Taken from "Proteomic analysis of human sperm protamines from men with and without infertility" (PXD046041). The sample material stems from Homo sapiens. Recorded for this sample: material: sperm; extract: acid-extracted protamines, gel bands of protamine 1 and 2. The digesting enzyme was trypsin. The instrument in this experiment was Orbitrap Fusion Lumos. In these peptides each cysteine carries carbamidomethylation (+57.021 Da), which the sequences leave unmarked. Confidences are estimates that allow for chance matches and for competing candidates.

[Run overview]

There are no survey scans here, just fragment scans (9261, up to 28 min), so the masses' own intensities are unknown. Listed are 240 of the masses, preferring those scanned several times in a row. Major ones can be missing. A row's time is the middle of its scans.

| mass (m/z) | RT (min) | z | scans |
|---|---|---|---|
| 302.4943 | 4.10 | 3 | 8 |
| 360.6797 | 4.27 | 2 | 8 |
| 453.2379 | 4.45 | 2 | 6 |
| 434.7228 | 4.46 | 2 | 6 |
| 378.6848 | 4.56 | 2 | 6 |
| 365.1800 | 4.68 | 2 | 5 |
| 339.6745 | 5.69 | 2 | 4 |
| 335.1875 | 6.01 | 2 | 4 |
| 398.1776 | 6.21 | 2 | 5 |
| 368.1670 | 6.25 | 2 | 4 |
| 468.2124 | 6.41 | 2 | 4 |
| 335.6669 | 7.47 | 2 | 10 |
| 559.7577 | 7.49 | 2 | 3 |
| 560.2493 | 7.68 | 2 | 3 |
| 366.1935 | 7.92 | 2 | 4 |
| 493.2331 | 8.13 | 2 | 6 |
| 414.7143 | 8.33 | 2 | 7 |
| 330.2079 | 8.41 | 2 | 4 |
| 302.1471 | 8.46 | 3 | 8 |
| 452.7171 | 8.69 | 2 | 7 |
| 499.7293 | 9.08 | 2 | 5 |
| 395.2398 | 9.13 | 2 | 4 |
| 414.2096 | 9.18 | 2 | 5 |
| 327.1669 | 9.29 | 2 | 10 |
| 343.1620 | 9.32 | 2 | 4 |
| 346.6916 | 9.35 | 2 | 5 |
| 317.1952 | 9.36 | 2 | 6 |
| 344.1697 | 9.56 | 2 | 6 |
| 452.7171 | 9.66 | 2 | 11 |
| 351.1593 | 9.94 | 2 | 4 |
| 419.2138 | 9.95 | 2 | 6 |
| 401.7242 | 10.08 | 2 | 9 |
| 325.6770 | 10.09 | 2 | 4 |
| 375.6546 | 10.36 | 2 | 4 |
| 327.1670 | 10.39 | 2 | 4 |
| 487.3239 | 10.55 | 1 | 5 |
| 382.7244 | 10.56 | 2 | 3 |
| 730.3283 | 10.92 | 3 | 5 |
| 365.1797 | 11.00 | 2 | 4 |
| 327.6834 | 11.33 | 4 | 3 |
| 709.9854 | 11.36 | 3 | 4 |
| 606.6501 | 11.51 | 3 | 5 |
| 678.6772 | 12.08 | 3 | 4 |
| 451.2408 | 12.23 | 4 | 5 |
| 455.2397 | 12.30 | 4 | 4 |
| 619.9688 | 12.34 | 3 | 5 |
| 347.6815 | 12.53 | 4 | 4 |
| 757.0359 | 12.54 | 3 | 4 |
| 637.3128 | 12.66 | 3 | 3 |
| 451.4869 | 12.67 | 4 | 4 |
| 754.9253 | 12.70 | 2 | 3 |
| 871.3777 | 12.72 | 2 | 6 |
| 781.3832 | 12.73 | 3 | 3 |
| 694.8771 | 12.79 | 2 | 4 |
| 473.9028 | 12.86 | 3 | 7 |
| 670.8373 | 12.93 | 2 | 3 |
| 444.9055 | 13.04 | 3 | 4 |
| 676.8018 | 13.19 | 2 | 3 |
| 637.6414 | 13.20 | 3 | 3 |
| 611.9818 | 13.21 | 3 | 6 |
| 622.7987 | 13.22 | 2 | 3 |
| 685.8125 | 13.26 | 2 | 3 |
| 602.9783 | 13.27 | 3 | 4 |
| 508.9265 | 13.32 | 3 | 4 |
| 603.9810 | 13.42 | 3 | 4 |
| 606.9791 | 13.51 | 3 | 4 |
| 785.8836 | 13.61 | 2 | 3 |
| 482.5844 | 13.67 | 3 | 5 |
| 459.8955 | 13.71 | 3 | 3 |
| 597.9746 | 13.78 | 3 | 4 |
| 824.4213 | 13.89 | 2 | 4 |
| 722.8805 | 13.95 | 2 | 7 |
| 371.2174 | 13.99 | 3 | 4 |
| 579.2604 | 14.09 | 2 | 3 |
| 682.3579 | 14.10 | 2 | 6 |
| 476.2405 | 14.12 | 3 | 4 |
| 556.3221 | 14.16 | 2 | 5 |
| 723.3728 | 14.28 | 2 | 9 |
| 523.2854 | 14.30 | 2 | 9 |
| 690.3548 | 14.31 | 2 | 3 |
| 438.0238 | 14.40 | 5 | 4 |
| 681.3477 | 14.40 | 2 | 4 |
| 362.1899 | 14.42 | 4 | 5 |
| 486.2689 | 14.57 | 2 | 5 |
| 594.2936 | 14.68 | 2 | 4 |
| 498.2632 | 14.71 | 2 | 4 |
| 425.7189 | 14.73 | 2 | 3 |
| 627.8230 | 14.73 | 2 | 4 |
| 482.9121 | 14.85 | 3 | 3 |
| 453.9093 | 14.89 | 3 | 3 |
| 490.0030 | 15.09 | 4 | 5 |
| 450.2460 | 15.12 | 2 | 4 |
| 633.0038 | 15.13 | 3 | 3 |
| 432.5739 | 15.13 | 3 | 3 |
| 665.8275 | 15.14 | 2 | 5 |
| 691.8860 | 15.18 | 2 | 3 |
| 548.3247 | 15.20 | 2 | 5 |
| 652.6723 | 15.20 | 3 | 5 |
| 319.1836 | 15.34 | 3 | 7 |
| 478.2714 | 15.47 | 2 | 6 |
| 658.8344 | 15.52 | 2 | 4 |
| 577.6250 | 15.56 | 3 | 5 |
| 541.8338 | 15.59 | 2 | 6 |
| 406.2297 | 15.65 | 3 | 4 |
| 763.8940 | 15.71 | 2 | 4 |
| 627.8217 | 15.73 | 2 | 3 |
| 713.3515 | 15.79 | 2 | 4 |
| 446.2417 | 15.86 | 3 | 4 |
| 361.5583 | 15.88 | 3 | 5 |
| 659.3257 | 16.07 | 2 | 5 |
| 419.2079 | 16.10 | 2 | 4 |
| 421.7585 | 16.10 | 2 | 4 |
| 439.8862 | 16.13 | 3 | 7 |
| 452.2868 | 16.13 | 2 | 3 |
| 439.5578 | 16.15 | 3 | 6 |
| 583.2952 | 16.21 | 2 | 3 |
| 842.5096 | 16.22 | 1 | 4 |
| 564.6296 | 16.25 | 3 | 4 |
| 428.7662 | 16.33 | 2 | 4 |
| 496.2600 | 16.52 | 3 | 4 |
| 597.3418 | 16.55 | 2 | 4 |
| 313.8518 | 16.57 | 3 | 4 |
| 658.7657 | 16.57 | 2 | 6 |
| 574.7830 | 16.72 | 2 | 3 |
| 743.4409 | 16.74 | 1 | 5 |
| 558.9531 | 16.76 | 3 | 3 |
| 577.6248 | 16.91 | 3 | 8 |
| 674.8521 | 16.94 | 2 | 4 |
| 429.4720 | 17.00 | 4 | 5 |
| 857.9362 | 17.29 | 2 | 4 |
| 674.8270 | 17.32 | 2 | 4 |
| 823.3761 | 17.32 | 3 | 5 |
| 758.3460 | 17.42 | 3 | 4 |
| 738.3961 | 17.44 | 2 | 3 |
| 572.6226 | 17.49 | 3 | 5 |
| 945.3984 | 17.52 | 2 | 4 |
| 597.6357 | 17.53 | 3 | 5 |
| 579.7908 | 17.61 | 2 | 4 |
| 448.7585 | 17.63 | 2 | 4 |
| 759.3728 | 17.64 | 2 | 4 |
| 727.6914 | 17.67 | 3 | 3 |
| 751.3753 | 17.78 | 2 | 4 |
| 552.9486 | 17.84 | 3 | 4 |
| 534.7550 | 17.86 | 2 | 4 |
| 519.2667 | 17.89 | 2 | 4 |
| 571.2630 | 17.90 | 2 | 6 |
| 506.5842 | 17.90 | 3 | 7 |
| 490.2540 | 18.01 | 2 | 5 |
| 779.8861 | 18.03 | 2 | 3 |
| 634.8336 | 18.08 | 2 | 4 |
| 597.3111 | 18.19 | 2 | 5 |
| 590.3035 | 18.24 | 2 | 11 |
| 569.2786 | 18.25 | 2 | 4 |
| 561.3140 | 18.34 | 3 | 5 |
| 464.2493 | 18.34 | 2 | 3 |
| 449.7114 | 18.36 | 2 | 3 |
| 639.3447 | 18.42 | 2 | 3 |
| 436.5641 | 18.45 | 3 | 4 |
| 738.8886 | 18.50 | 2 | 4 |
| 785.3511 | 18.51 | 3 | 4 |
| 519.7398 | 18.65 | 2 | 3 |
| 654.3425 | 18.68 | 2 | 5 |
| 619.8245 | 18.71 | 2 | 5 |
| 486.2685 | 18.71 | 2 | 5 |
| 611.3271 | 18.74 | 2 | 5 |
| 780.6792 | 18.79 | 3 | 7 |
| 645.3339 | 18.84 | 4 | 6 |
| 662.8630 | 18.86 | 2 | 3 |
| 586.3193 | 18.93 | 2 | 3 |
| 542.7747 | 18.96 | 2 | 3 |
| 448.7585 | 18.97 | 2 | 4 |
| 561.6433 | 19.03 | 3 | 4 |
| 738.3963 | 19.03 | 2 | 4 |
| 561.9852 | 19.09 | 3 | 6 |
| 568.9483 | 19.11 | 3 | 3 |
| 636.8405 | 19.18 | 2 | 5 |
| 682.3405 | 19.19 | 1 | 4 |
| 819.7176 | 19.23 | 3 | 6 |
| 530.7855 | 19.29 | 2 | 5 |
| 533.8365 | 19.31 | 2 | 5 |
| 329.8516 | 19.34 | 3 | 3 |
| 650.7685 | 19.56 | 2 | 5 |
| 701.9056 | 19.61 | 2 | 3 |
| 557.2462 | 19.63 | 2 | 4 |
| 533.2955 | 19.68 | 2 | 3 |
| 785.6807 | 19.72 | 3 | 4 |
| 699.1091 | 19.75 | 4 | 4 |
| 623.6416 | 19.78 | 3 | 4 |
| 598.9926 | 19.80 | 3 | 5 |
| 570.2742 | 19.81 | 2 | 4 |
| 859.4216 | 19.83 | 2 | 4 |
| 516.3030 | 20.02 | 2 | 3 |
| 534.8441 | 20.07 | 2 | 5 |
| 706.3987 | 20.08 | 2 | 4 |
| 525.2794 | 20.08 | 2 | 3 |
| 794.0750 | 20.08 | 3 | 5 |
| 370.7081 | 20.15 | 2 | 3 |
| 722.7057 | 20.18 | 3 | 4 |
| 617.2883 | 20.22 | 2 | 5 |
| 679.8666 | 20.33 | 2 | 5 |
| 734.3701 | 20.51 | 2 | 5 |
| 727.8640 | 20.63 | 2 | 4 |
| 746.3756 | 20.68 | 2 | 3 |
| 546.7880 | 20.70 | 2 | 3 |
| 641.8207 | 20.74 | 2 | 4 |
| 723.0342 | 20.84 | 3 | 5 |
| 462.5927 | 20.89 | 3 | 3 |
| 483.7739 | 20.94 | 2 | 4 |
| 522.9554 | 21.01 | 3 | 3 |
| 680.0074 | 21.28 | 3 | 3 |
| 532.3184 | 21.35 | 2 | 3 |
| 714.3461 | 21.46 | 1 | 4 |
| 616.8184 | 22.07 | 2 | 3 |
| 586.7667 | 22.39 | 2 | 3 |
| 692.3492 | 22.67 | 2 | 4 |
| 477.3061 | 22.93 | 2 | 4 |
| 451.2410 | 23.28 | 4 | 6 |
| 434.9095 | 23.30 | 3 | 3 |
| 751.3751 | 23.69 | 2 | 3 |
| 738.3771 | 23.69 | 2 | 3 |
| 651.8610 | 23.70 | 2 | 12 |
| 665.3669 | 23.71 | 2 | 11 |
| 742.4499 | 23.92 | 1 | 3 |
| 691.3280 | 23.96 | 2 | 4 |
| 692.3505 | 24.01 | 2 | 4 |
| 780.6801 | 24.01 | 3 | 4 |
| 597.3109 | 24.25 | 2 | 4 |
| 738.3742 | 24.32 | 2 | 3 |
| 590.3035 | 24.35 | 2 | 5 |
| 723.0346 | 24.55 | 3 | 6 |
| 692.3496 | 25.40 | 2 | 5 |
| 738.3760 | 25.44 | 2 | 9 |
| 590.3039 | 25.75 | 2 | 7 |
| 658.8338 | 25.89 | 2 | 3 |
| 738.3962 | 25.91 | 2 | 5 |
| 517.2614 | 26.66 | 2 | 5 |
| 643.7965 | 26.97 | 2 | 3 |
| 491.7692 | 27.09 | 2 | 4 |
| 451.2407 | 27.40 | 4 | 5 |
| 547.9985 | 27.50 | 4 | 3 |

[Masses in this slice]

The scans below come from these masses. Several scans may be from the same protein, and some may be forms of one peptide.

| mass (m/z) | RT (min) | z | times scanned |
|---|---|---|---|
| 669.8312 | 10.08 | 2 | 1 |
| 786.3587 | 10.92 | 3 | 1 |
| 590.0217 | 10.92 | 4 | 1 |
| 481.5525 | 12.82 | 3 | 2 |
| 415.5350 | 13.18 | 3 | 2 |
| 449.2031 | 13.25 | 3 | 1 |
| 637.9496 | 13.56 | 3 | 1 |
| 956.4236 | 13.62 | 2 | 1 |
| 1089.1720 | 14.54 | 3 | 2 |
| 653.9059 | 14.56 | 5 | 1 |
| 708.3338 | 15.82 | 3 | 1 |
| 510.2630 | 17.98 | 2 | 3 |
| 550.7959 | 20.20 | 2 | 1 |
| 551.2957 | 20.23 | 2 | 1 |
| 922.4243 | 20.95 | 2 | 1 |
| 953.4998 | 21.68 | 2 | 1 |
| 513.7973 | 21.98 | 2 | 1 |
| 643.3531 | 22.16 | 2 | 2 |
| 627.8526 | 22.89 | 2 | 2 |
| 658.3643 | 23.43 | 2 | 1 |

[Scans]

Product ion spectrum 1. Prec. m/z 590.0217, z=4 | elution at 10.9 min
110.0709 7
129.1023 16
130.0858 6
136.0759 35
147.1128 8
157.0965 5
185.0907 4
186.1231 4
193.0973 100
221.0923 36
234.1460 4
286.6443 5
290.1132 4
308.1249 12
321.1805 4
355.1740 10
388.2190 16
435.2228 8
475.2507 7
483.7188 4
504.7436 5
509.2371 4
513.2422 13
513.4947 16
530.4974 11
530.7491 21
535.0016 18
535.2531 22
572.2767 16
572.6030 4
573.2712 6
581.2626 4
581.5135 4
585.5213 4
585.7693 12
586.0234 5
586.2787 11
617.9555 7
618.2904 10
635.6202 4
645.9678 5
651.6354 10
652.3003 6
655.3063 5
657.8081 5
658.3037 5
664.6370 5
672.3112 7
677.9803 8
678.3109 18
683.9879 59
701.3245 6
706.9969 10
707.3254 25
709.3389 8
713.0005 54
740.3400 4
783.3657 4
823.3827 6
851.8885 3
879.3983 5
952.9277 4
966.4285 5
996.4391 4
Proposed peptide: GYSPTHREEEYGKNHHNSSK, probability 99%
Ion assignments: 147.1128 = y1 | 234.1460 = y2 | 321.1805 = y3 | 435.2228 = y4 | 572.2767 = y5 | 286.6443 = y5²⁺ | 709.3389 = y6 | 355.1740 = y6²⁺ | 823.3827 = y7 | 586.2787 = y10²⁺ | 617.9555 = y15³⁺ | 651.6354 = y16³⁺ | 683.9879 = y17³⁺ | 513.2422 = y17⁴⁺ | 713.0005 = y18³⁺ | 535.0016 = y18⁴⁺ | 221.0923 = b2 | 308.1249 = b3 | 129.1023 = y1-H2O | 130.0858 = y1-NH3 | 290.1132 = b3-H2O | 952.9277 = b16-H2O²⁺ | 193.0973 = a2 | 585.5213 = precursor-H2O⁴⁺ | 585.7693 = precursor-NH3⁴⁺ | 157.0965 = int SP-CO | 185.0907 = int SP | 186.1231 = int GK | 110.0709 = immonium H | 136.0759 = immonium Y | 513.4947 = y17⁴⁺ 13C | 535.2531 = y18⁴⁺ 13C | 586.0234 = precursor-NH3⁴⁺ 13C | 618.2904 = y15³⁺ 13C

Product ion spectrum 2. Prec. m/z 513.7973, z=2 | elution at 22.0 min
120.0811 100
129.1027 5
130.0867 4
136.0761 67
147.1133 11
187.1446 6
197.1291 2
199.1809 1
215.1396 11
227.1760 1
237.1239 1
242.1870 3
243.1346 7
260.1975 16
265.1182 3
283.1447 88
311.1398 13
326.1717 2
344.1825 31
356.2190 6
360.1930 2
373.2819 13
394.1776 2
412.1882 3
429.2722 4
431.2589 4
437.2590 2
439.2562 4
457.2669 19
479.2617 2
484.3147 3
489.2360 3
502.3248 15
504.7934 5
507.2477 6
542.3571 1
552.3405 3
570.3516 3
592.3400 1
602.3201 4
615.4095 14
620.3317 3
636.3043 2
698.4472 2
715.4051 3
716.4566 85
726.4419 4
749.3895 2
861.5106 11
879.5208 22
Proposed peptide: FYTIEILK, probability 99%
Ion assignments: 147.1133 = y1 | 260.1975 = y2 | 373.2819 = y3 | 502.3248 = y4 | 615.4095 = y5 | 716.4566 = y6 | 879.5208 = y7 | 311.1398 = b2 | 412.1882 = b3 | 129.1027 = y1-H2O | 130.0867 = y1-NH3 | 242.1870 = y2-H2O | 484.3147 = y4-H2O | 698.4472 = y6-H2O | 861.5106 = y7-H2O | 431.2589 = y7-H2O²⁺ | 394.1776 = b3-H2O | 636.3043 = b5-H2O | 749.3895 = b6-H2O | 283.1447 = a2 | 504.7934 = precursor-H2O²⁺ | 187.1446 = int TI-CO | 197.1291 = int TI-H2O | 199.1809 = int IL-CO | 215.1396 = int TI | 227.1760 = int IL | 237.1239 = int YT-CO | 243.1346 = int IE | 265.1182 = int YT | 326.1717 = int TIE-H2O | 344.1825 = int TIE | 356.2190 = int IEI | 457.2669 = int TIEI | 507.2477 = int YTIE | 120.0811 = immonium F | 136.0761 = immonium Y

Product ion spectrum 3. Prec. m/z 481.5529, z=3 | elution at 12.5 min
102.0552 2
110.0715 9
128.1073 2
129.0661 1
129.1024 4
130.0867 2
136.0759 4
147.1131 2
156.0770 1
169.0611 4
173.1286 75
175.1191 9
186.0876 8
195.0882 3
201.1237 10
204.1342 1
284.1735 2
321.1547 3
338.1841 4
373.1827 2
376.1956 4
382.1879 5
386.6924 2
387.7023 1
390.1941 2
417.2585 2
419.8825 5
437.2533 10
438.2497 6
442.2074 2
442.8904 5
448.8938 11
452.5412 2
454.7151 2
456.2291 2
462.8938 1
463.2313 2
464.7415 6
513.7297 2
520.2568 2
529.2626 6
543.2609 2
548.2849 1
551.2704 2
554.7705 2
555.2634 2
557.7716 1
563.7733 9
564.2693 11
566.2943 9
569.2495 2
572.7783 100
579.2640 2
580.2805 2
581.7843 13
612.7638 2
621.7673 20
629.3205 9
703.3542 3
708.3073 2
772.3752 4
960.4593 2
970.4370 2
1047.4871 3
Proposed peptide: SLSERS[Phospho]HEVYR, probability 99%
Ion assignments: 175.1191 = y1 | 338.1841 = y2 | 437.2533 = y3 | 566.2943 = y4 | 703.3542 = y5 | 513.7297 = y7²⁺ | 621.7673 = y9²⁺ | 452.5412 = y10³⁺ | 201.1237 = b2 | 321.1547 = y2-NH3 | 548.2849 = y4-H2O | 772.3752 = y6-H3PO4 | 386.6924 = y6-H3PO4²⁺ | 464.7415 = y7-H3PO4²⁺ | 529.2626 = y8-H3PO4²⁺ | 569.2495 = y8-H2O²⁺ | 572.7783 = y9-H3PO4²⁺ | 612.7638 = y9-H2O²⁺ | 629.3205 = y10-H3PO4²⁺ | 390.1941 = b7-H3PO4²⁺ | 454.7151 = b8-H3PO4²⁺ | 173.1286 = a2 | 448.8938 = precursor-H3PO4³⁺ | 373.1827 = int SER | 102.0552 = immonium E | 110.0715 = immonium H | 136.0759 = immonium Y

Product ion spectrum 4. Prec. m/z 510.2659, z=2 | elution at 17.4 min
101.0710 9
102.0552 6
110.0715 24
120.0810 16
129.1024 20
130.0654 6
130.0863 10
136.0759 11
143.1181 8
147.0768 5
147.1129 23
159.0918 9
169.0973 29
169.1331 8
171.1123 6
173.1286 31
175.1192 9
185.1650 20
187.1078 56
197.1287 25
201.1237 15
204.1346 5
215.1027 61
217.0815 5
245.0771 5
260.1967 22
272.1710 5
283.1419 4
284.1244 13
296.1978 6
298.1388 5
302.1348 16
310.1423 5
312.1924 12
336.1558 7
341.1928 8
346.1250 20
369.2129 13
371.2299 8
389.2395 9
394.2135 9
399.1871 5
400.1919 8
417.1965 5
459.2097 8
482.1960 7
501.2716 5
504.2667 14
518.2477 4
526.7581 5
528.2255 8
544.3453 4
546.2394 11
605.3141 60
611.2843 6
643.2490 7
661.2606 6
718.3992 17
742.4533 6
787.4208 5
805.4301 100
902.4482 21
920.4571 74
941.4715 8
Proposed peptide: VDSLTDEIK, probability 99%
Ion assignments: 147.1129 = y1 | 260.1967 = y2 | 389.2395 = y3 | 504.2667 = y4 | 605.3141 = y5 | 718.3992 = y6 | 805.4301 = y7 | 920.4571 = y8 | 215.1027 = b2 | 302.1348 = b3 | 129.1024 = y1-H2O | 130.0863 = y1-NH3 | 371.2299 = y3-H2O | 787.4208 = y7-H2O | 394.2135 = y7-H2O²⁺ | 902.4482 = y8-H2O | 284.1244 = b3-H2O | 187.1078 = a2 | 173.1286 = int SL-CO | 201.1237 = int SL | 217.0815 = int TD | 245.0771 = int DE | 346.1250 = int TDE | 417.1965 = int DSLT | 459.2097 = int LTDE | 102.0552 = immonium E

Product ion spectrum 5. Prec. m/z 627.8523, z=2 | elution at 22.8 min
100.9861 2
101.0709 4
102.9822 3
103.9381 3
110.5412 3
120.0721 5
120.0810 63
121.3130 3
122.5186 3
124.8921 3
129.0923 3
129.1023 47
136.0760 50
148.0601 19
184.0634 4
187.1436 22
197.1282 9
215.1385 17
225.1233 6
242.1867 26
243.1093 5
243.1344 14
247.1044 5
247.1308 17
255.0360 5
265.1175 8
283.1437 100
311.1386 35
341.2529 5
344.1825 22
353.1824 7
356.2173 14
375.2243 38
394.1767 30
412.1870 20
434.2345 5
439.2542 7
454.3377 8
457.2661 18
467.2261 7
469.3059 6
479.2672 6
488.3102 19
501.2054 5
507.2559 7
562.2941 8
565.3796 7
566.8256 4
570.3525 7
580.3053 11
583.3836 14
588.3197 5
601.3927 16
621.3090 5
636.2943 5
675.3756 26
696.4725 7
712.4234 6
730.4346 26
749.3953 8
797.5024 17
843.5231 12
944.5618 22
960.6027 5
Compared with scan 2, this peptide measures about 228.11 Da heavier. The peaks in common include scan 2's b2 and b3. Moved by the same mass: scan 2's y1 to 375.2243 (y3 here), y2 to 488.3102 (y4 here), y3 to 601.3927 (y5 here), y4 to 730.4346 (y6 here), y5 to 843.5231 (y7 here).
Proposed peptide: FYTIEILKVE, probability 99%
Ion assignments: 148.0601 = y1 | 247.1308 = y2 | 375.2243 = y3 | 488.3102 = y4 | 601.3927 = y5 | 730.4346 = y6 | 843.5231 = y7 | 944.5618 = y8 | 311.1386 = b2 | 412.1870 = b3 | 583.3836 = y5-H2O | 712.4234 = y6-H2O | 394.1767 = b3-H2O | 507.2559 = b4-H2O | 636.2943 = b5-H2O | 749.3953 = b6-H2O | 283.1437 = a2 | 187.1436 = int TI-CO | 197.1282 = int TI-H2O | 215.1385 = int TI | 225.1233 = int IE-H2O | 242.1867 = int LK | 243.1344 = int IE | 265.1175 = int YT | 341.2529 = int LKV | 344.1825 = int TIE | 356.2173 = int IEI | 454.3377 = int ILKV | 457.2661 = int TIEI | 469.3059 = int IEIL | 120.0810 = immonium F | 136.0760 = immonium Y

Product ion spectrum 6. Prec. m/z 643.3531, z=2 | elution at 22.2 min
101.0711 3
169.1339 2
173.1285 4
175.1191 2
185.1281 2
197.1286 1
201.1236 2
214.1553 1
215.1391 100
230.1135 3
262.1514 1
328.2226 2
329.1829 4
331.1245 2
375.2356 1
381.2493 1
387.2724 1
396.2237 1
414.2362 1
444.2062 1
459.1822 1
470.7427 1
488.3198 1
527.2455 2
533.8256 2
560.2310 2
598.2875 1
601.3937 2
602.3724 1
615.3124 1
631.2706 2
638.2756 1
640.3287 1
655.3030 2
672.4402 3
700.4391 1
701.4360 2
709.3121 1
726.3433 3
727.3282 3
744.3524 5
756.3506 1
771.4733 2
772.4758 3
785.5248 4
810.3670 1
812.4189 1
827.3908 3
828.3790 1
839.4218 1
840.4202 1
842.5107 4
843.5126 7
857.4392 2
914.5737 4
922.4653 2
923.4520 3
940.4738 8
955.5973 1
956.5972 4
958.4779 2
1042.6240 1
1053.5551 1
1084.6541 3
Proposed peptide: LATQSNEITIPV, probability 99%
Ion assignments: 215.1391 = y2 | 328.2226 = y3 | 185.1281 = b2 | 414.2362 = b4 | 615.3124 = b6 | 744.3524 = b7 | 857.4392 = b8 | 958.4779 = b9 | 197.1286 = y2-H2O | 396.2237 = b4-H2O | 598.2875 = b6-NH3 | 726.3433 = b7-H2O | 727.3282 = b7-NH3 | 839.4218 = b8-H2O | 840.4202 = b8-NH3 | 940.4738 = b9-H2O | 1053.5551 = b10-H2O | 230.1135 = int TQ | 331.1245 = int SNE | 444.2062 = int SNEI | 459.1822 = int QSNE | 101.0711 = immonium Q

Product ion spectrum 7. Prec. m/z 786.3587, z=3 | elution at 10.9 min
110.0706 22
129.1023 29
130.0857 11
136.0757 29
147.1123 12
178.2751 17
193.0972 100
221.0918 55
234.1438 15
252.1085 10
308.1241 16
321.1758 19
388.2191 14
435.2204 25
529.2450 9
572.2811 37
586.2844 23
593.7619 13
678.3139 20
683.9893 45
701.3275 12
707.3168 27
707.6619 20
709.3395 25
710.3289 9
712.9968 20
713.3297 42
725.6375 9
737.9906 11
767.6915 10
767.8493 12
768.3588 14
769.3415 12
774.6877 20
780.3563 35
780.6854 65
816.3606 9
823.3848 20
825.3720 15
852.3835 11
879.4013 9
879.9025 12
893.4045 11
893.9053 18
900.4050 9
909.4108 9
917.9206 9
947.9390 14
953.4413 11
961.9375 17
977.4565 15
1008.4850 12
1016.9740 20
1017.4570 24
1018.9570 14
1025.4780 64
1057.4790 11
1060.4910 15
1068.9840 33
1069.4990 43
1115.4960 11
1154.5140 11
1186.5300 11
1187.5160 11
Same neutral mass as scan 1, at another charge and at about the same time. Shared peaks include scan 1's y3, y4, y5, y6, y7, y10²⁺, y17³⁺ and y18³⁺.
Proposed peptide: GYSPTHREEEYGKNHHNSSK, probability 99%
Ion assignments: 147.1123 = y1 | 234.1438 = y2 | 321.1758 = y3 | 435.2204 = y4 | 572.2811 = y5 | 709.3395 = y6 | 823.3848 = y7 | 1008.4850 = y9 | 586.2844 = y10²⁺ | 1025.4780 = y17²⁺ | 683.9893 = y17³⁺ | 1068.9840 = y18²⁺ | 712.9968 = y18³⁺ | 221.0918 = b2 | 308.1241 = b3 | 1057.4790 = b9 | 529.2450 = b9²⁺ | 1186.5300 = b10 | 593.7619 = b10²⁺ | 767.8493 = b13²⁺ | 893.4045 = b15²⁺ | 961.9375 = b16²⁺ | 1018.9570 = b17²⁺ | 129.1023 = y1-H2O | 130.0857 = y1-NH3 | 1154.5140 = y10-NH3 | 917.9206 = y15-NH3²⁺ | 1016.9740 = y17-NH3²⁺ | 1060.4910 = y18-NH3²⁺ | 816.3606 = b14-NH3²⁺ | 193.0972 = a2 | 780.3563 = precursor-H2O³⁺ | 780.6854 = precursor-NH3³⁺ | 252.1085 = int NH | 110.0706 = immonium H | 136.0757 = immonium Y | 713.3297 = y18³⁺ 13C | 893.9053 = b15²⁺ 13C

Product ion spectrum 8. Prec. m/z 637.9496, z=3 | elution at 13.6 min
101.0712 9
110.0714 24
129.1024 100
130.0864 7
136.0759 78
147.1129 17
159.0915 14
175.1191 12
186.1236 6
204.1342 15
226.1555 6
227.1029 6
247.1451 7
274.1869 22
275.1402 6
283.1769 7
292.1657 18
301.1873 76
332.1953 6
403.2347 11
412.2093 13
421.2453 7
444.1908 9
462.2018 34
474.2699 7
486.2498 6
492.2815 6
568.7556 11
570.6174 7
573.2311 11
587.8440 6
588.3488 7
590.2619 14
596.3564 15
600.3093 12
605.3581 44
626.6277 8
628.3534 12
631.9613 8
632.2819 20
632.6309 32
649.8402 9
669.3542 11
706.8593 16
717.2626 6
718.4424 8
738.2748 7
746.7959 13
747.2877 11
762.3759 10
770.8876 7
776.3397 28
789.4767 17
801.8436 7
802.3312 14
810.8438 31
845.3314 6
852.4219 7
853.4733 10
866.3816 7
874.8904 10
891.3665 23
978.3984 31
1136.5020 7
Proposed peptide: YKKPECQSDWQ[Deamidated]CPGK, probability 99%
Ion assignments: 147.1129 = y1 | 204.1342 = y2 | 301.1873 = y3 | 590.2619 = y5 | 776.3397 = y6 | 891.3665 = y7 | 978.3984 = y8 | 746.7959 = y12²⁺ | 810.8438 = y13²⁺ | 874.8904 = y14²⁺ | 292.1657 = b2 | 1136.5020 = b9 | 568.7556 = b9²⁺ | 129.1024 = y1-H2O | 130.0864 = y1-NH3 | 186.1236 = y2-H2O | 283.1769 = y3-H2O | 444.1908 = y4-NH3 | 573.2311 = y5-NH3 | 738.2748 = y12-NH3²⁺ | 801.8436 = y13-H2O²⁺ | 802.3312 = y13-NH3²⁺ | 866.3816 = y14-NH3²⁺ | 275.1402 = b2-NH3 | 403.2347 = b3-NH3 | 226.1555 = int KP | 227.1029 = int PE | 101.0712 = immonium Q | 136.0759 = immonium Y | 159.0915 = immonium W

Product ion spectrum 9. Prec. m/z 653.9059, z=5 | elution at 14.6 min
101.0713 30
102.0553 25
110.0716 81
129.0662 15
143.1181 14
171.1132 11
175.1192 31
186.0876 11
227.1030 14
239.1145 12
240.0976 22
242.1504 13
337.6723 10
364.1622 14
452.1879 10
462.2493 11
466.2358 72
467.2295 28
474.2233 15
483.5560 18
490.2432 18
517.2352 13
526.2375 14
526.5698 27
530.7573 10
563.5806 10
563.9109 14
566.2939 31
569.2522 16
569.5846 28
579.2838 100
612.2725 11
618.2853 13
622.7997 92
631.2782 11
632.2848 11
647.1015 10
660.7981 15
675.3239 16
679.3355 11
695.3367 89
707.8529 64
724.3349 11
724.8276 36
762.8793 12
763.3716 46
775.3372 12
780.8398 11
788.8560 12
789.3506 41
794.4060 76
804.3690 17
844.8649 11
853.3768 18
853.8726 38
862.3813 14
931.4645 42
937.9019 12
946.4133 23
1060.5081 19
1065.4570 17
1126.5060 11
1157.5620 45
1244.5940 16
Proposed peptide: QQLHGQEQGHHGQEEQGLSPEHVEVYER, probability 90%
Ion assignments: 175.1192 = y1 | 467.2295 = y3 | 566.2939 = y4 | 695.3367 = y5 | 794.4060 = y6 | 931.4645 = y7 | 466.2358 = y7²⁺ | 1060.5081 = y8 | 530.7573 = y8²⁺ | 1157.5620 = y9 | 579.2838 = y9²⁺ | 1244.5940 = y10 | 622.7997 = y10²⁺ | 679.3355 = y11²⁺ | 707.8529 = y12²⁺ | 862.3813 = b15²⁺ | 762.8793 = y13-H2O²⁺ | 763.3716 = y13-NH3²⁺ | 239.1145 = b2-H2O | 240.0976 = b2-NH3 | 490.2432 = b4-NH3 | 675.3239 = b6-NH3 | 337.6723 = b6-H2O²⁺ | 804.3690 = b7-NH3 | 1126.5060 = b10-NH3 | 632.2848 = b11-NH3²⁺ | 660.7981 = b12-NH3²⁺ | 724.3349 = b13-H2O²⁺ | 724.8276 = b13-NH3²⁺ | 788.8560 = b14-H2O²⁺ | 789.3506 = b14-NH3²⁺ | 853.3768 = b15-H2O²⁺ | 853.8726 = b15-NH3²⁺ | 946.4133 = b17-NH3²⁺ | 101.0713 = a1 | 143.1181 = int GL-CO | 171.1132 = int GL | 186.0876 = int GQ | 227.1030 = int PE | 242.1504 = int QL | 364.1622 = int PEH | 452.1879 = int HGQE | 102.0553 = immonium E | 110.0716 = immonium H

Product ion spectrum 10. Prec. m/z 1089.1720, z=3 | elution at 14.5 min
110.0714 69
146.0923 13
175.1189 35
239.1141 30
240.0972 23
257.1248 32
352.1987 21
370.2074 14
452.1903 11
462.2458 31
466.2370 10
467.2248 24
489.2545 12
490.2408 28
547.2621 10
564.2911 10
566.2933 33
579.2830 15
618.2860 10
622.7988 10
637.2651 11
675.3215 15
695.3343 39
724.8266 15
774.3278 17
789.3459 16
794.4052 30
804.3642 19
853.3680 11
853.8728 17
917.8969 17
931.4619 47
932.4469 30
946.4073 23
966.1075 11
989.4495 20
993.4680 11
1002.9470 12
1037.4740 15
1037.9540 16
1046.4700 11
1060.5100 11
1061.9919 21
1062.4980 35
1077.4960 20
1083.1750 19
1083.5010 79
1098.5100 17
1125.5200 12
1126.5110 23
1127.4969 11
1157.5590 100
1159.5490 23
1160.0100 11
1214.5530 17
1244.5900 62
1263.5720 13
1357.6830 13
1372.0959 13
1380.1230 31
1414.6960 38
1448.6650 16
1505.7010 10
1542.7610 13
The same neutral mass as scan 9, at another charge and at about the same time. Shared peaks include that scan's y6, y7, y7²⁺, y8, y9, y9²⁺, y10 and y10²⁺.
Proposed peptide: QQLHGQEQGHHGQEEQGLSPEHVEVYER, probability 99%
Ion assignments: 175.1189 = y1 | 467.2248 = y3 | 566.2933 = y4 | 695.3343 = y5 | 794.4052 = y6 | 931.4619 = y7 | 466.2370 = y7²⁺ | 1060.5100 = y8 | 1157.5590 = y9 | 579.2830 = y9²⁺ | 1244.5900 = y10 | 622.7988 = y10²⁺ | 1357.6830 = y11 | 1414.6960 = y12 | 1542.7610 = y13 | 993.4680 = y17²⁺ | 1061.9919 = y18²⁺ | 1380.1230 = y24²⁺ | 1448.6650 = y25²⁺ | 966.1075 = y25³⁺ | 257.1248 = b2 | 370.2074 = b3 | 564.2911 = b5 | 1214.5530 = y21-NH3²⁺ | 239.1141 = b2-H2O | 240.0972 = b2-NH3 | 352.1987 = b3-H2O | 489.2545 = b4-H2O | 490.2408 = b4-NH3 | 547.2621 = b5-NH3 | 675.3215 = b6-NH3 | 804.3642 = b7-NH3 | 989.4495 = b9-NH3 | 1125.5200 = b10-H2O | 1126.5110 = b10-NH3 | 1263.5720 = b11-NH3 | 724.8266 = b13-NH3²⁺ | 789.3459 = b14-NH3²⁺ | 853.3680 = b15-H2O²⁺ | 853.8728 = b15-NH3²⁺ | 917.8969 = b16-NH3²⁺ | 946.4073 = b17-NH3²⁺ | 1002.9470 = b18-NH3²⁺ | 1046.4700 = b19-NH3²⁺ | 1083.1750 = precursor-H2O³⁺ | 1083.5010 = precursor-NH3³⁺ | 452.1903 = int HGQE | 110.0714 = immonium H | 1062.4980 = y18²⁺ 13C

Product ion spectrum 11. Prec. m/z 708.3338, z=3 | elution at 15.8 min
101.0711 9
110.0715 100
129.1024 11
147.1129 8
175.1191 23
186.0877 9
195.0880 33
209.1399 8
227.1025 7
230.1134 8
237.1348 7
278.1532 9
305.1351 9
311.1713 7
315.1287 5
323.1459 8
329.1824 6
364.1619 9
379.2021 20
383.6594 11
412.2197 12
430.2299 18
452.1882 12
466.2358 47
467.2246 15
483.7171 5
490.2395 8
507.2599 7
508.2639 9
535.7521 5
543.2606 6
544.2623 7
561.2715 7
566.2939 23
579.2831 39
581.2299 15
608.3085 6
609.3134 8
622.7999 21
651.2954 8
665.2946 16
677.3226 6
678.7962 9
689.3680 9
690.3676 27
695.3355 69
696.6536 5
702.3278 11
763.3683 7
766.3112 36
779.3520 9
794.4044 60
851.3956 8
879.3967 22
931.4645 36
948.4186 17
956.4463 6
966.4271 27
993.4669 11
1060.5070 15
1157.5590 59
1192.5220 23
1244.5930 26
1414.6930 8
Relative to scan 9, this peptide measures about 1142.51 Da lighter. Shared peaks include that scan's y6, y7, y7²⁺, y8, y9, y9²⁺, y10 and y10²⁺.
Proposed peptide: HGQEEQGLSPEHVEVYER, probability 99%
Ion assignments: 175.1191 = y1 | 467.2246 = y3 | 566.2939 = y4 | 695.3355 = y5 | 794.4044 = y6 | 931.4645 = y7 | 466.2358 = y7²⁺ | 1060.5070 = y8 | 1157.5590 = y9 | 579.2831 = y9²⁺ | 1244.5930 = y10 | 622.7999 = y10²⁺ | 1414.6930 = y12 | 993.4669 = y17²⁺ | 195.0880 = b2 | 323.1459 = b3 | 452.1882 = b4 | 581.2299 = b5 | 766.3112 = b7 | 383.6594 = b7²⁺ | 879.3967 = b8 | 966.4271 = b9 | 483.7171 = b9²⁺ | 1192.5220 = b11 | 665.2946 = b12²⁺ | 779.3520 = b14²⁺ | 677.3226 = y5-H2O | 763.3683 = y13-NH3²⁺ | 956.4463 = y16-NH3²⁺ | 305.1351 = b3-H2O | 948.4186 = b9-H2O | 851.3956 = a8 | 702.3278 = precursor-H2O³⁺ | 186.0877 = int GQ | 209.1399 = int HV-CO | 227.1025 = int PE | 237.1348 = int HV | 315.1287 = int GQE | 364.1619 = int PEH | 101.0711 = immonium Q | 110.0715 = immonium H

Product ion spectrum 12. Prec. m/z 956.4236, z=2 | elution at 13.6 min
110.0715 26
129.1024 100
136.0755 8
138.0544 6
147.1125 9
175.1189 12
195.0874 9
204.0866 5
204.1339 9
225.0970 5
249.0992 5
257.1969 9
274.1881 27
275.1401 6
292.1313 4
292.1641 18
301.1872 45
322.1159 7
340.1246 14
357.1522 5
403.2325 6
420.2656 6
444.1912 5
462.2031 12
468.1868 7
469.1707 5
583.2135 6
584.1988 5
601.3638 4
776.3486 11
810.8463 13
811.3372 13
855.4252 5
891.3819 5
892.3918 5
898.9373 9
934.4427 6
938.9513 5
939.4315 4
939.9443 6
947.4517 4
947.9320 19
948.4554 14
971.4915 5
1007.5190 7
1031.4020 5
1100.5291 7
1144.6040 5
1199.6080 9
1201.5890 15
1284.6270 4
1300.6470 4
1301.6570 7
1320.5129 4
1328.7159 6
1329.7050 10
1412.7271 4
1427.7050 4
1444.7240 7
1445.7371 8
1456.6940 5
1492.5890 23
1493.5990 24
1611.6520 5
The same neutral mass as scan 8, at another charge and at about the same time. Shared peaks include scan 8's b2, y1, y2, y3, y6, y7 and y13²⁺.
Proposed peptide: YKKPECQSDWQ[Deamidated]CPGK, probability 95%
Ion assignments: 147.1125 = y1 | 204.1339 = y2 | 301.1872 = y3 | 776.3486 = y6 | 891.3819 = y7 | 1492.5890 = y12 | 810.8463 = y13²⁺ | 292.1641 = b2 | 420.2656 = b3 | 934.4427 = b7 | 1611.6520 = b12 | 129.1024 = y1-H2O | 444.1912 = y4-NH3 | 275.1401 = b2-NH3 | 403.2325 = b3-NH3 | 136.0755 = immonium Y | 892.3918 = y7 13C | 1493.5990 = y12 13C

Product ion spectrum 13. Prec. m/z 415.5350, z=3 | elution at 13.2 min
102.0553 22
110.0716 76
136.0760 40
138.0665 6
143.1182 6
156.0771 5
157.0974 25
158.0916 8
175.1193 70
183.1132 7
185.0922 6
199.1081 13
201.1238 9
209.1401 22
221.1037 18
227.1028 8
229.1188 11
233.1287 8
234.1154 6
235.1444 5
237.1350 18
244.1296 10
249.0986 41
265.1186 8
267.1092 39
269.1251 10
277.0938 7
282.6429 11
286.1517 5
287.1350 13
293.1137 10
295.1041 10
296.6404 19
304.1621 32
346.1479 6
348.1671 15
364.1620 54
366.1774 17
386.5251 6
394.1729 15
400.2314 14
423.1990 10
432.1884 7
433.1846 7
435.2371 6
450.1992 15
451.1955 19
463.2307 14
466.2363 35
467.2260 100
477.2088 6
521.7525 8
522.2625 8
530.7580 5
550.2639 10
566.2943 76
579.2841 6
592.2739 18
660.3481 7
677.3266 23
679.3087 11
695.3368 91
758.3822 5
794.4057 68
Relative to scan 11, this peptide measures about 878.40 Da lighter. The peaks in common include that scan's y1, y3, y4, y5, y6, y7²⁺ and y9²⁺.
Proposed peptide: SPEHVEVYER, probability 99%
Ion assignments: 175.1193 = y1 | 304.1621 = y2 | 467.2260 = y3 | 234.1154 = y3²⁺ | 566.2943 = y4 | 695.3368 = y5 | 794.4057 = y6 | 466.2363 = y7²⁺ | 530.7580 = y8²⁺ | 579.2841 = y9²⁺ | 386.5251 = y9³⁺ | 185.0922 = b2 | 451.1955 = b4 | 550.2639 = b5 | 679.3087 = b6 | 158.0916 = y1-NH3 | 286.1517 = y2-H2O | 287.1350 = y2-NH3 | 450.1992 = y3-NH3 | 677.3266 = y5-H2O | 521.7525 = y8-H2O²⁺ | 433.1846 = b4-H2O | 157.0974 = a2 | 423.1990 = a4 | 199.1081 = int PE-CO | 201.1238 = int VE-CO | 209.1401 = int HV-CO | 227.1028 = int PE | 229.1188 = int VE | 237.1350 = int HV | 249.0986 = int EH-H2O | 265.1186 = int YE-CO | 267.1092 = int EH | 293.1137 = int YE | 348.1671 = int EHV-H2O | 364.1620 = int PEH | 366.1774 = int EHV | 463.2307 = int PEHV | 592.2739 = int PEHVE | 102.0553 = immonium E | 110.0716 = immonium H | 136.0760 = immonium Y

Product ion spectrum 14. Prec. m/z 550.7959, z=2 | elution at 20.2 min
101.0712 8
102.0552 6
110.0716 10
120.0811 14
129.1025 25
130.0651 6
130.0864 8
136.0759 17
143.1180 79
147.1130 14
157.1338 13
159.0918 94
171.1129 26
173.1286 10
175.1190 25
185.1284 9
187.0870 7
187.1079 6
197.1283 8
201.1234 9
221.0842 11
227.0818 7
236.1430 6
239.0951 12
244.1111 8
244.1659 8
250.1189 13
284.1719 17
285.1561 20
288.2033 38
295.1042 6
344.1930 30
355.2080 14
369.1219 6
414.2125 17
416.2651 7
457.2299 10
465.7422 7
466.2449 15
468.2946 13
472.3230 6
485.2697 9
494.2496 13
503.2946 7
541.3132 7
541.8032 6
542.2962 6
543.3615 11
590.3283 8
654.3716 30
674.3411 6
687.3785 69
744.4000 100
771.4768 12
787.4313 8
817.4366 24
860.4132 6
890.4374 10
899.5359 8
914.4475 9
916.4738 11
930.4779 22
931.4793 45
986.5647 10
Proposed peptide: GLWGPSSLQR, probability 99%
Ion assignments: 175.1190 = y1 | 416.2651 = y3 | 503.2946 = y4 | 590.3283 = y5 | 687.3785 = y6 | 344.1930 = y6²⁺ | 744.4000 = y7 | 930.4779 = y8 | 465.7422 = y8²⁺ | 171.1129 = b2 | 414.2125 = b4 | 457.2299 = y8-NH3²⁺ | 143.1180 = a2 | 173.1286 = int SL-CO | 201.1234 = int SL | 101.0712 = immonium Q | 159.0918 = immonium W

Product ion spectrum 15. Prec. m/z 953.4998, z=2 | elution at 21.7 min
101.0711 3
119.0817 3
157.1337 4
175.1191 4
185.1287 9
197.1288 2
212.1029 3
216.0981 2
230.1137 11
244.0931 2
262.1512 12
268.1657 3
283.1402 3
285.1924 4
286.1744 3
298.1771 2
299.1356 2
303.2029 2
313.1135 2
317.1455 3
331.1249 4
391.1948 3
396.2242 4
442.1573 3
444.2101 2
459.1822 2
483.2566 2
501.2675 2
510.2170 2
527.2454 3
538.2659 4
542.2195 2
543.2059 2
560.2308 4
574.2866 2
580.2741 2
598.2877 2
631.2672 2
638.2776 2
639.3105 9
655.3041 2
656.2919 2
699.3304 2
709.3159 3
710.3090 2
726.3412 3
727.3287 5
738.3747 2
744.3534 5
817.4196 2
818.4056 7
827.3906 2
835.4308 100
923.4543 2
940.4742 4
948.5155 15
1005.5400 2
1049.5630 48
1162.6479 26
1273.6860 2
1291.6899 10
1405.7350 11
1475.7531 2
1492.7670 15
Relative to scan 6, the neutral mass is about 620.29 Da heavier. Recurring here: scan 6's b2 and b7. Moved by the same mass: that scan's y2 to 835.4308 (y7 here), y3 to 948.5155 (y8 here).
Proposed peptide: LATQSNEITIPVTFESR, probability 99%
Ion assignments: 175.1191 = y1 | 262.1512 = y2 | 391.1948 = y3 | 538.2659 = y4 | 639.3105 = y5 | 738.3747 = y6 | 835.4308 = y7 | 948.5155 = y8 | 1049.5630 = y9 | 1162.6479 = y10 | 1291.6899 = y11 | 1405.7350 = y12 | 1492.7670 = y13 | 185.1287 = b2 | 286.1744 = b3 | 501.2675 = b5 | 744.3534 = b7 | 817.4196 = y7-H2O | 818.4056 = y7-NH3 | 1273.6860 = y11-H2O | 268.1657 = b3-H2O | 396.2242 = b4-H2O | 483.2566 = b5-H2O | 598.2877 = b6-NH3 | 726.3412 = b7-H2O | 727.3287 = b7-NH3 | 940.4742 = b9-H2O | 157.1337 = a2 | 197.1288 = int PV | 212.1029 = int TQ-H2O | 216.0981 = int QS | 230.1137 = int TQ | 244.0931 = int NE | 298.1771 = int PVT | 299.1356 = int TQS-H2O | 313.1135 = int SNE-H2O | 317.1455 = int TQS | 331.1249 = int SNE | 444.2101 = int SNEI | 459.1822 = int QSNE | 574.2866 = int PVTFE | 101.0711 = immonium Q

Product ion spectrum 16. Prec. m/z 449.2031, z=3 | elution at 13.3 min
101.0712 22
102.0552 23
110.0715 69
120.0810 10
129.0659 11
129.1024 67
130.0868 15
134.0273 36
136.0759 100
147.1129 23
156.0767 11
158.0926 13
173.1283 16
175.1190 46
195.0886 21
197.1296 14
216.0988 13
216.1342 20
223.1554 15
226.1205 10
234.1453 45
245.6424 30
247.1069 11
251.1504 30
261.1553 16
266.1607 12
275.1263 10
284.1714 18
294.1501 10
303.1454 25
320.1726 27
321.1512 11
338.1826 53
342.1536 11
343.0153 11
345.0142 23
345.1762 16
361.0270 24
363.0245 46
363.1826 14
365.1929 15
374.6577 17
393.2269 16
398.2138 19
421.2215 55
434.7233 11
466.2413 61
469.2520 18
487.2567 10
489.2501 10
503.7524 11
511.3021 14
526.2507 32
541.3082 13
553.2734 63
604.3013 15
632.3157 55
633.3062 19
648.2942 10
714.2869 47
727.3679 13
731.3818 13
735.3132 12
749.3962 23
Proposed peptide: YRTPN[Deamidated]CSQYR, probability 75%; YRTPNCSQ[Deamidated]YR, probability 20%
Too few site-determining ions to place the modification firmly.
Ion assignments for the leading candidate: 175.1190 = y1 | 338.1826 = y2 | 466.2413 = y3 | 553.2734 = y4 | 320.1726 = b2 | 421.2215 = b3 | 633.3062 = b5 | 158.0926 = y1-NH3 | 303.1454 = b2-NH3 | 393.2269 = a3 | 101.0712 = immonium Q | 136.0759 = immonium Y

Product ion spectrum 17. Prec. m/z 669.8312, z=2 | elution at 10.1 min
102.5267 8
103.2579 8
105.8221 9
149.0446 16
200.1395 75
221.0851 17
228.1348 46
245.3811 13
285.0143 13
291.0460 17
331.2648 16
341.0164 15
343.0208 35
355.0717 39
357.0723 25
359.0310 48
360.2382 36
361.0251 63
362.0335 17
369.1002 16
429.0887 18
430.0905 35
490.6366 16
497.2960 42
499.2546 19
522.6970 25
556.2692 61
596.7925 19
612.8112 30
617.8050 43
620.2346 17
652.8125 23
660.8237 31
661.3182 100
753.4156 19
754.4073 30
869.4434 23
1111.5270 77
Proposed peptide: LNRLCEGSSFR, probability 60%
Ion assignments: 1111.5270 = y9 | 556.2692 = y9²⁺ | 228.1348 = b2 | 200.1395 = a2 | 660.8237 = precursor-H2O²⁺ | 661.3182 = precursor-NH3²⁺

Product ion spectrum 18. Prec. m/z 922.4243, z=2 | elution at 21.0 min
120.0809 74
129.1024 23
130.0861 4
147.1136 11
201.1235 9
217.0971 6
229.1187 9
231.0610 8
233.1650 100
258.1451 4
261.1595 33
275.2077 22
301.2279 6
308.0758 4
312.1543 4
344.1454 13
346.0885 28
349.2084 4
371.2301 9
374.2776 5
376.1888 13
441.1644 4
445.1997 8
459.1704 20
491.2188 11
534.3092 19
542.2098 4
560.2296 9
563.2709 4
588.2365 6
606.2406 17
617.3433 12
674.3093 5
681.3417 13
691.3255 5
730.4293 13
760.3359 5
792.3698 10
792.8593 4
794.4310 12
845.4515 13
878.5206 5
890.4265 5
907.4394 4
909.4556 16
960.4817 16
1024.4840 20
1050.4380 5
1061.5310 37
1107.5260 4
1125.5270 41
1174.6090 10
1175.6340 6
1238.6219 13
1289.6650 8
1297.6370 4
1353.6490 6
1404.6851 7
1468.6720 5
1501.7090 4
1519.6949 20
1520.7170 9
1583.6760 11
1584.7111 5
Proposed peptide: FLDDDLTDDIM[Oxidation]CVKK, probability 99%
Ion assignments: 147.1136 = y1 | 275.2077 = y2 | 374.2776 = y3 | 534.3092 = y4 | 681.3417 = y5 | 794.4310 = y6 | 909.4556 = y7 | 1024.4840 = y8 | 1125.5270 = y9 | 563.2709 = y9²⁺ | 1238.6219 = y10 | 1353.6490 = y11 | 1468.6720 = y12 | 1583.6760 = y13 | 261.1595 = b2 | 376.1888 = b3 | 491.2188 = b4 | 606.2406 = b5 | 1050.4380 = b9 | 129.1024 = y1-H2O | 130.0861 = y1-NH3 | 617.3433 = y5-CH4SO | 730.4293 = y6-CH4SO | 960.4817 = y8-CH4SO | 1061.5310 = y9-CH4SO | 1107.5260 = y9-H2O | 1519.6949 = y13-CH4SO | 588.2365 = b5-H2O | 233.1650 = a2 | 890.4265 = precursor-CH4SO²⁺ | 201.1235 = int LD-CO | 229.1187 = int LD | 231.0610 = int DD | 308.0758 = int M[Oxidation]C | 344.1454 = int LDD | 346.0885 = int DDD | 459.1704 = int LDDD | 120.0809 = immonium F

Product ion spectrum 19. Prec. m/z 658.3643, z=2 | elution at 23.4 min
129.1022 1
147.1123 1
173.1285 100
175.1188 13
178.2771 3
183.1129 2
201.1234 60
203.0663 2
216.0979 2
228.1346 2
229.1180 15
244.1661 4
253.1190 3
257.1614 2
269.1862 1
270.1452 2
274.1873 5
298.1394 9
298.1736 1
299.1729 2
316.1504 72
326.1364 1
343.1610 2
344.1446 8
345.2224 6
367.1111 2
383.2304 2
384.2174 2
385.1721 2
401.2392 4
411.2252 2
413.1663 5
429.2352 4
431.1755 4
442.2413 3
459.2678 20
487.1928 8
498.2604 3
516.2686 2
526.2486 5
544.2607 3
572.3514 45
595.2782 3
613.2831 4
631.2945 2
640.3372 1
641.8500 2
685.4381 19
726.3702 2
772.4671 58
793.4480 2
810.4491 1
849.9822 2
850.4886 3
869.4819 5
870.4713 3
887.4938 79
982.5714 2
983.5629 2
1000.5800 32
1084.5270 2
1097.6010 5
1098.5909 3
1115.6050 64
Proposed peptide: SIDVELRQIDK, probability 45%; SLDITPGKNSRK, probability 10%
More than one sequence is compatible with the scan.
Ion assignments for the leading candidate: 147.1123 = y1 | 772.4671 = y6 | 1000.5800 = y8 | 1115.6050 = y9 | 201.1234 = b2 | 316.1504 = b3 | 544.2607 = b5 | 129.1022 = y1-H2O | 982.5714 = y8-H2O | 1097.6010 = y9-H2O | 183.1129 = b2-H2O | 298.1394 = b3-H2O | 526.2486 = b5-H2O | 173.1285 = a2 | 516.2686 = a5 | 229.1180 = int ID | 326.1364 = int DVE-H2O | 344.1446 = int DVE

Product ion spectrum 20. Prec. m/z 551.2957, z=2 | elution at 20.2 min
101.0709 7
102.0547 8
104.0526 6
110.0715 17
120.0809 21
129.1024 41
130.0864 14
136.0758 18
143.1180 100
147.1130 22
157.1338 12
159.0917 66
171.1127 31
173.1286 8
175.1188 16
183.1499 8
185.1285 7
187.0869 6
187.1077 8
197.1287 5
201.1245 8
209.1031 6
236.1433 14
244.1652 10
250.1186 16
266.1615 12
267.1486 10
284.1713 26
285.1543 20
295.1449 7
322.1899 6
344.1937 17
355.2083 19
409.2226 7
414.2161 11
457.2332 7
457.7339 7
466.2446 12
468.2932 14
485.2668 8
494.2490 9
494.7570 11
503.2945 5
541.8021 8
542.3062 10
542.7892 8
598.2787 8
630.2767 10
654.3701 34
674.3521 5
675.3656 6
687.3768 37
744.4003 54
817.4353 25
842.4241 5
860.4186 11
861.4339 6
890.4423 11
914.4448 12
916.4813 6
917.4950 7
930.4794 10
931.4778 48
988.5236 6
Proposed peptide: GINYWLAHK, probability 99%
Ion assignments: 147.1130 = y1 | 284.1713 = y2 | 355.2083 = y3 | 468.2932 = y4 | 654.3701 = y5 | 817.4353 = y6 | 409.2226 = y6²⁺ | 931.4778 = y7 | 466.2446 = y7²⁺ | 171.1127 = b2 | 285.1543 = b3 | 129.1024 = y1-H2O | 130.0864 = y1-NH3 | 266.1615 = y2-H2O | 914.4448 = y7-NH3 | 457.7339 = y7-NH3²⁺ | 267.1486 = b3-H2O | 143.1180 = a2 | 157.1338 = int LA-CO | 185.1285 = int LA | 209.1031 = int AH | 322.1899 = int LAH | 110.0715 = immonium H | 136.0758 = immonium Y | 159.0917 = immonium W

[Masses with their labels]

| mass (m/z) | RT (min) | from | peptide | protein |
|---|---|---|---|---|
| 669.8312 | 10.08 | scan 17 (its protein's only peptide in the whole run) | LNRLCEGSSFR (uncertain) | ELMO2, if the peptide is right (rests on one peptide) |
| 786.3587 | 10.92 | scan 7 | GYSPTHREEEYGKNHHNSSK | FLG, a contaminant |
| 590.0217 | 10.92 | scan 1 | GYSPTHREEEYGKNHHNSSK | FLG, a contaminant |
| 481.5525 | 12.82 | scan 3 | SLSERS[Phospho]HEVYR | PRM2 |
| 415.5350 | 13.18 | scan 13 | SPEHVEVYER | PRM2 |
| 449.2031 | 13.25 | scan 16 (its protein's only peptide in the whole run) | YRTPN[Deamidated]CSQYR (site uncertain) | SPINK2 (rests on one peptide) |
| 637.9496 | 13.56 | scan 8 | YKKPECQSDWQ[Deamidated]CPGK | SLPI |
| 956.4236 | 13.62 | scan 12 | YKKPECQSDWQ[Deamidated]CPGK | SLPI |
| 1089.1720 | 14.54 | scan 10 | QQLHGQEQGHHGQEEQGLSPEHVEVYER | PRM2 |
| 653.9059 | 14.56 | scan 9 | QQLHGQEQGHHGQEEQGLSPEHVEVYER | PRM2 |
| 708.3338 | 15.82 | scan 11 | HGQEEQGLSPEHVEVYER | PRM2 |
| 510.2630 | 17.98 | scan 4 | VDSLTDEIK | KRT72 (or a close relative), a contaminant |
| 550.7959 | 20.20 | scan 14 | GLWGPSSLQR | C1orf202 |
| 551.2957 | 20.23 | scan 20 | GINYWLAHK | LALBA of Bos taurus, a contaminant |
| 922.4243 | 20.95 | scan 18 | FLDDDLTDDIM[Oxidation]CVKK | LALBA of Bos taurus, a contaminant |
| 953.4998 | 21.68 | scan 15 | LATQSNEITIPVTFESR | HSPB1 |
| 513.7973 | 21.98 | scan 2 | FYTIEILK | PIP |
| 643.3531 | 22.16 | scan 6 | LATQSNEITIPV | HSPB1 |
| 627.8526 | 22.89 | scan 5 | FYTIEILKVE | PIP |
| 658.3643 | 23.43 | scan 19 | SIDVELRQIDK (only a guess) | PPL, if the peptide is right |

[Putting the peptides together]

- Scans 2 and 5: 2 peptides of Prolactin-inducible protein (PIP, P12273). These scans cover residues 137-146 of its 146 residues.
- Scans 3, 9, 10, 11 and 13: 4 peptides of Protamine-2 (PRM2, P04554). These scans cover residues 8-46 of its 102 residues.
- Scans 6 and 15: 2 peptides of Heat shock protein beta-1 (HSPB1, P04792). These scans cover residues 172-188 of its 205 residues.
- Scans 18 and 20: 2 peptides of Alpha-lactalbumin (LALBA, P00711, Bos taurus), a common contaminant. These scans cover residues 99-113 and 119-127 of its 142 residues.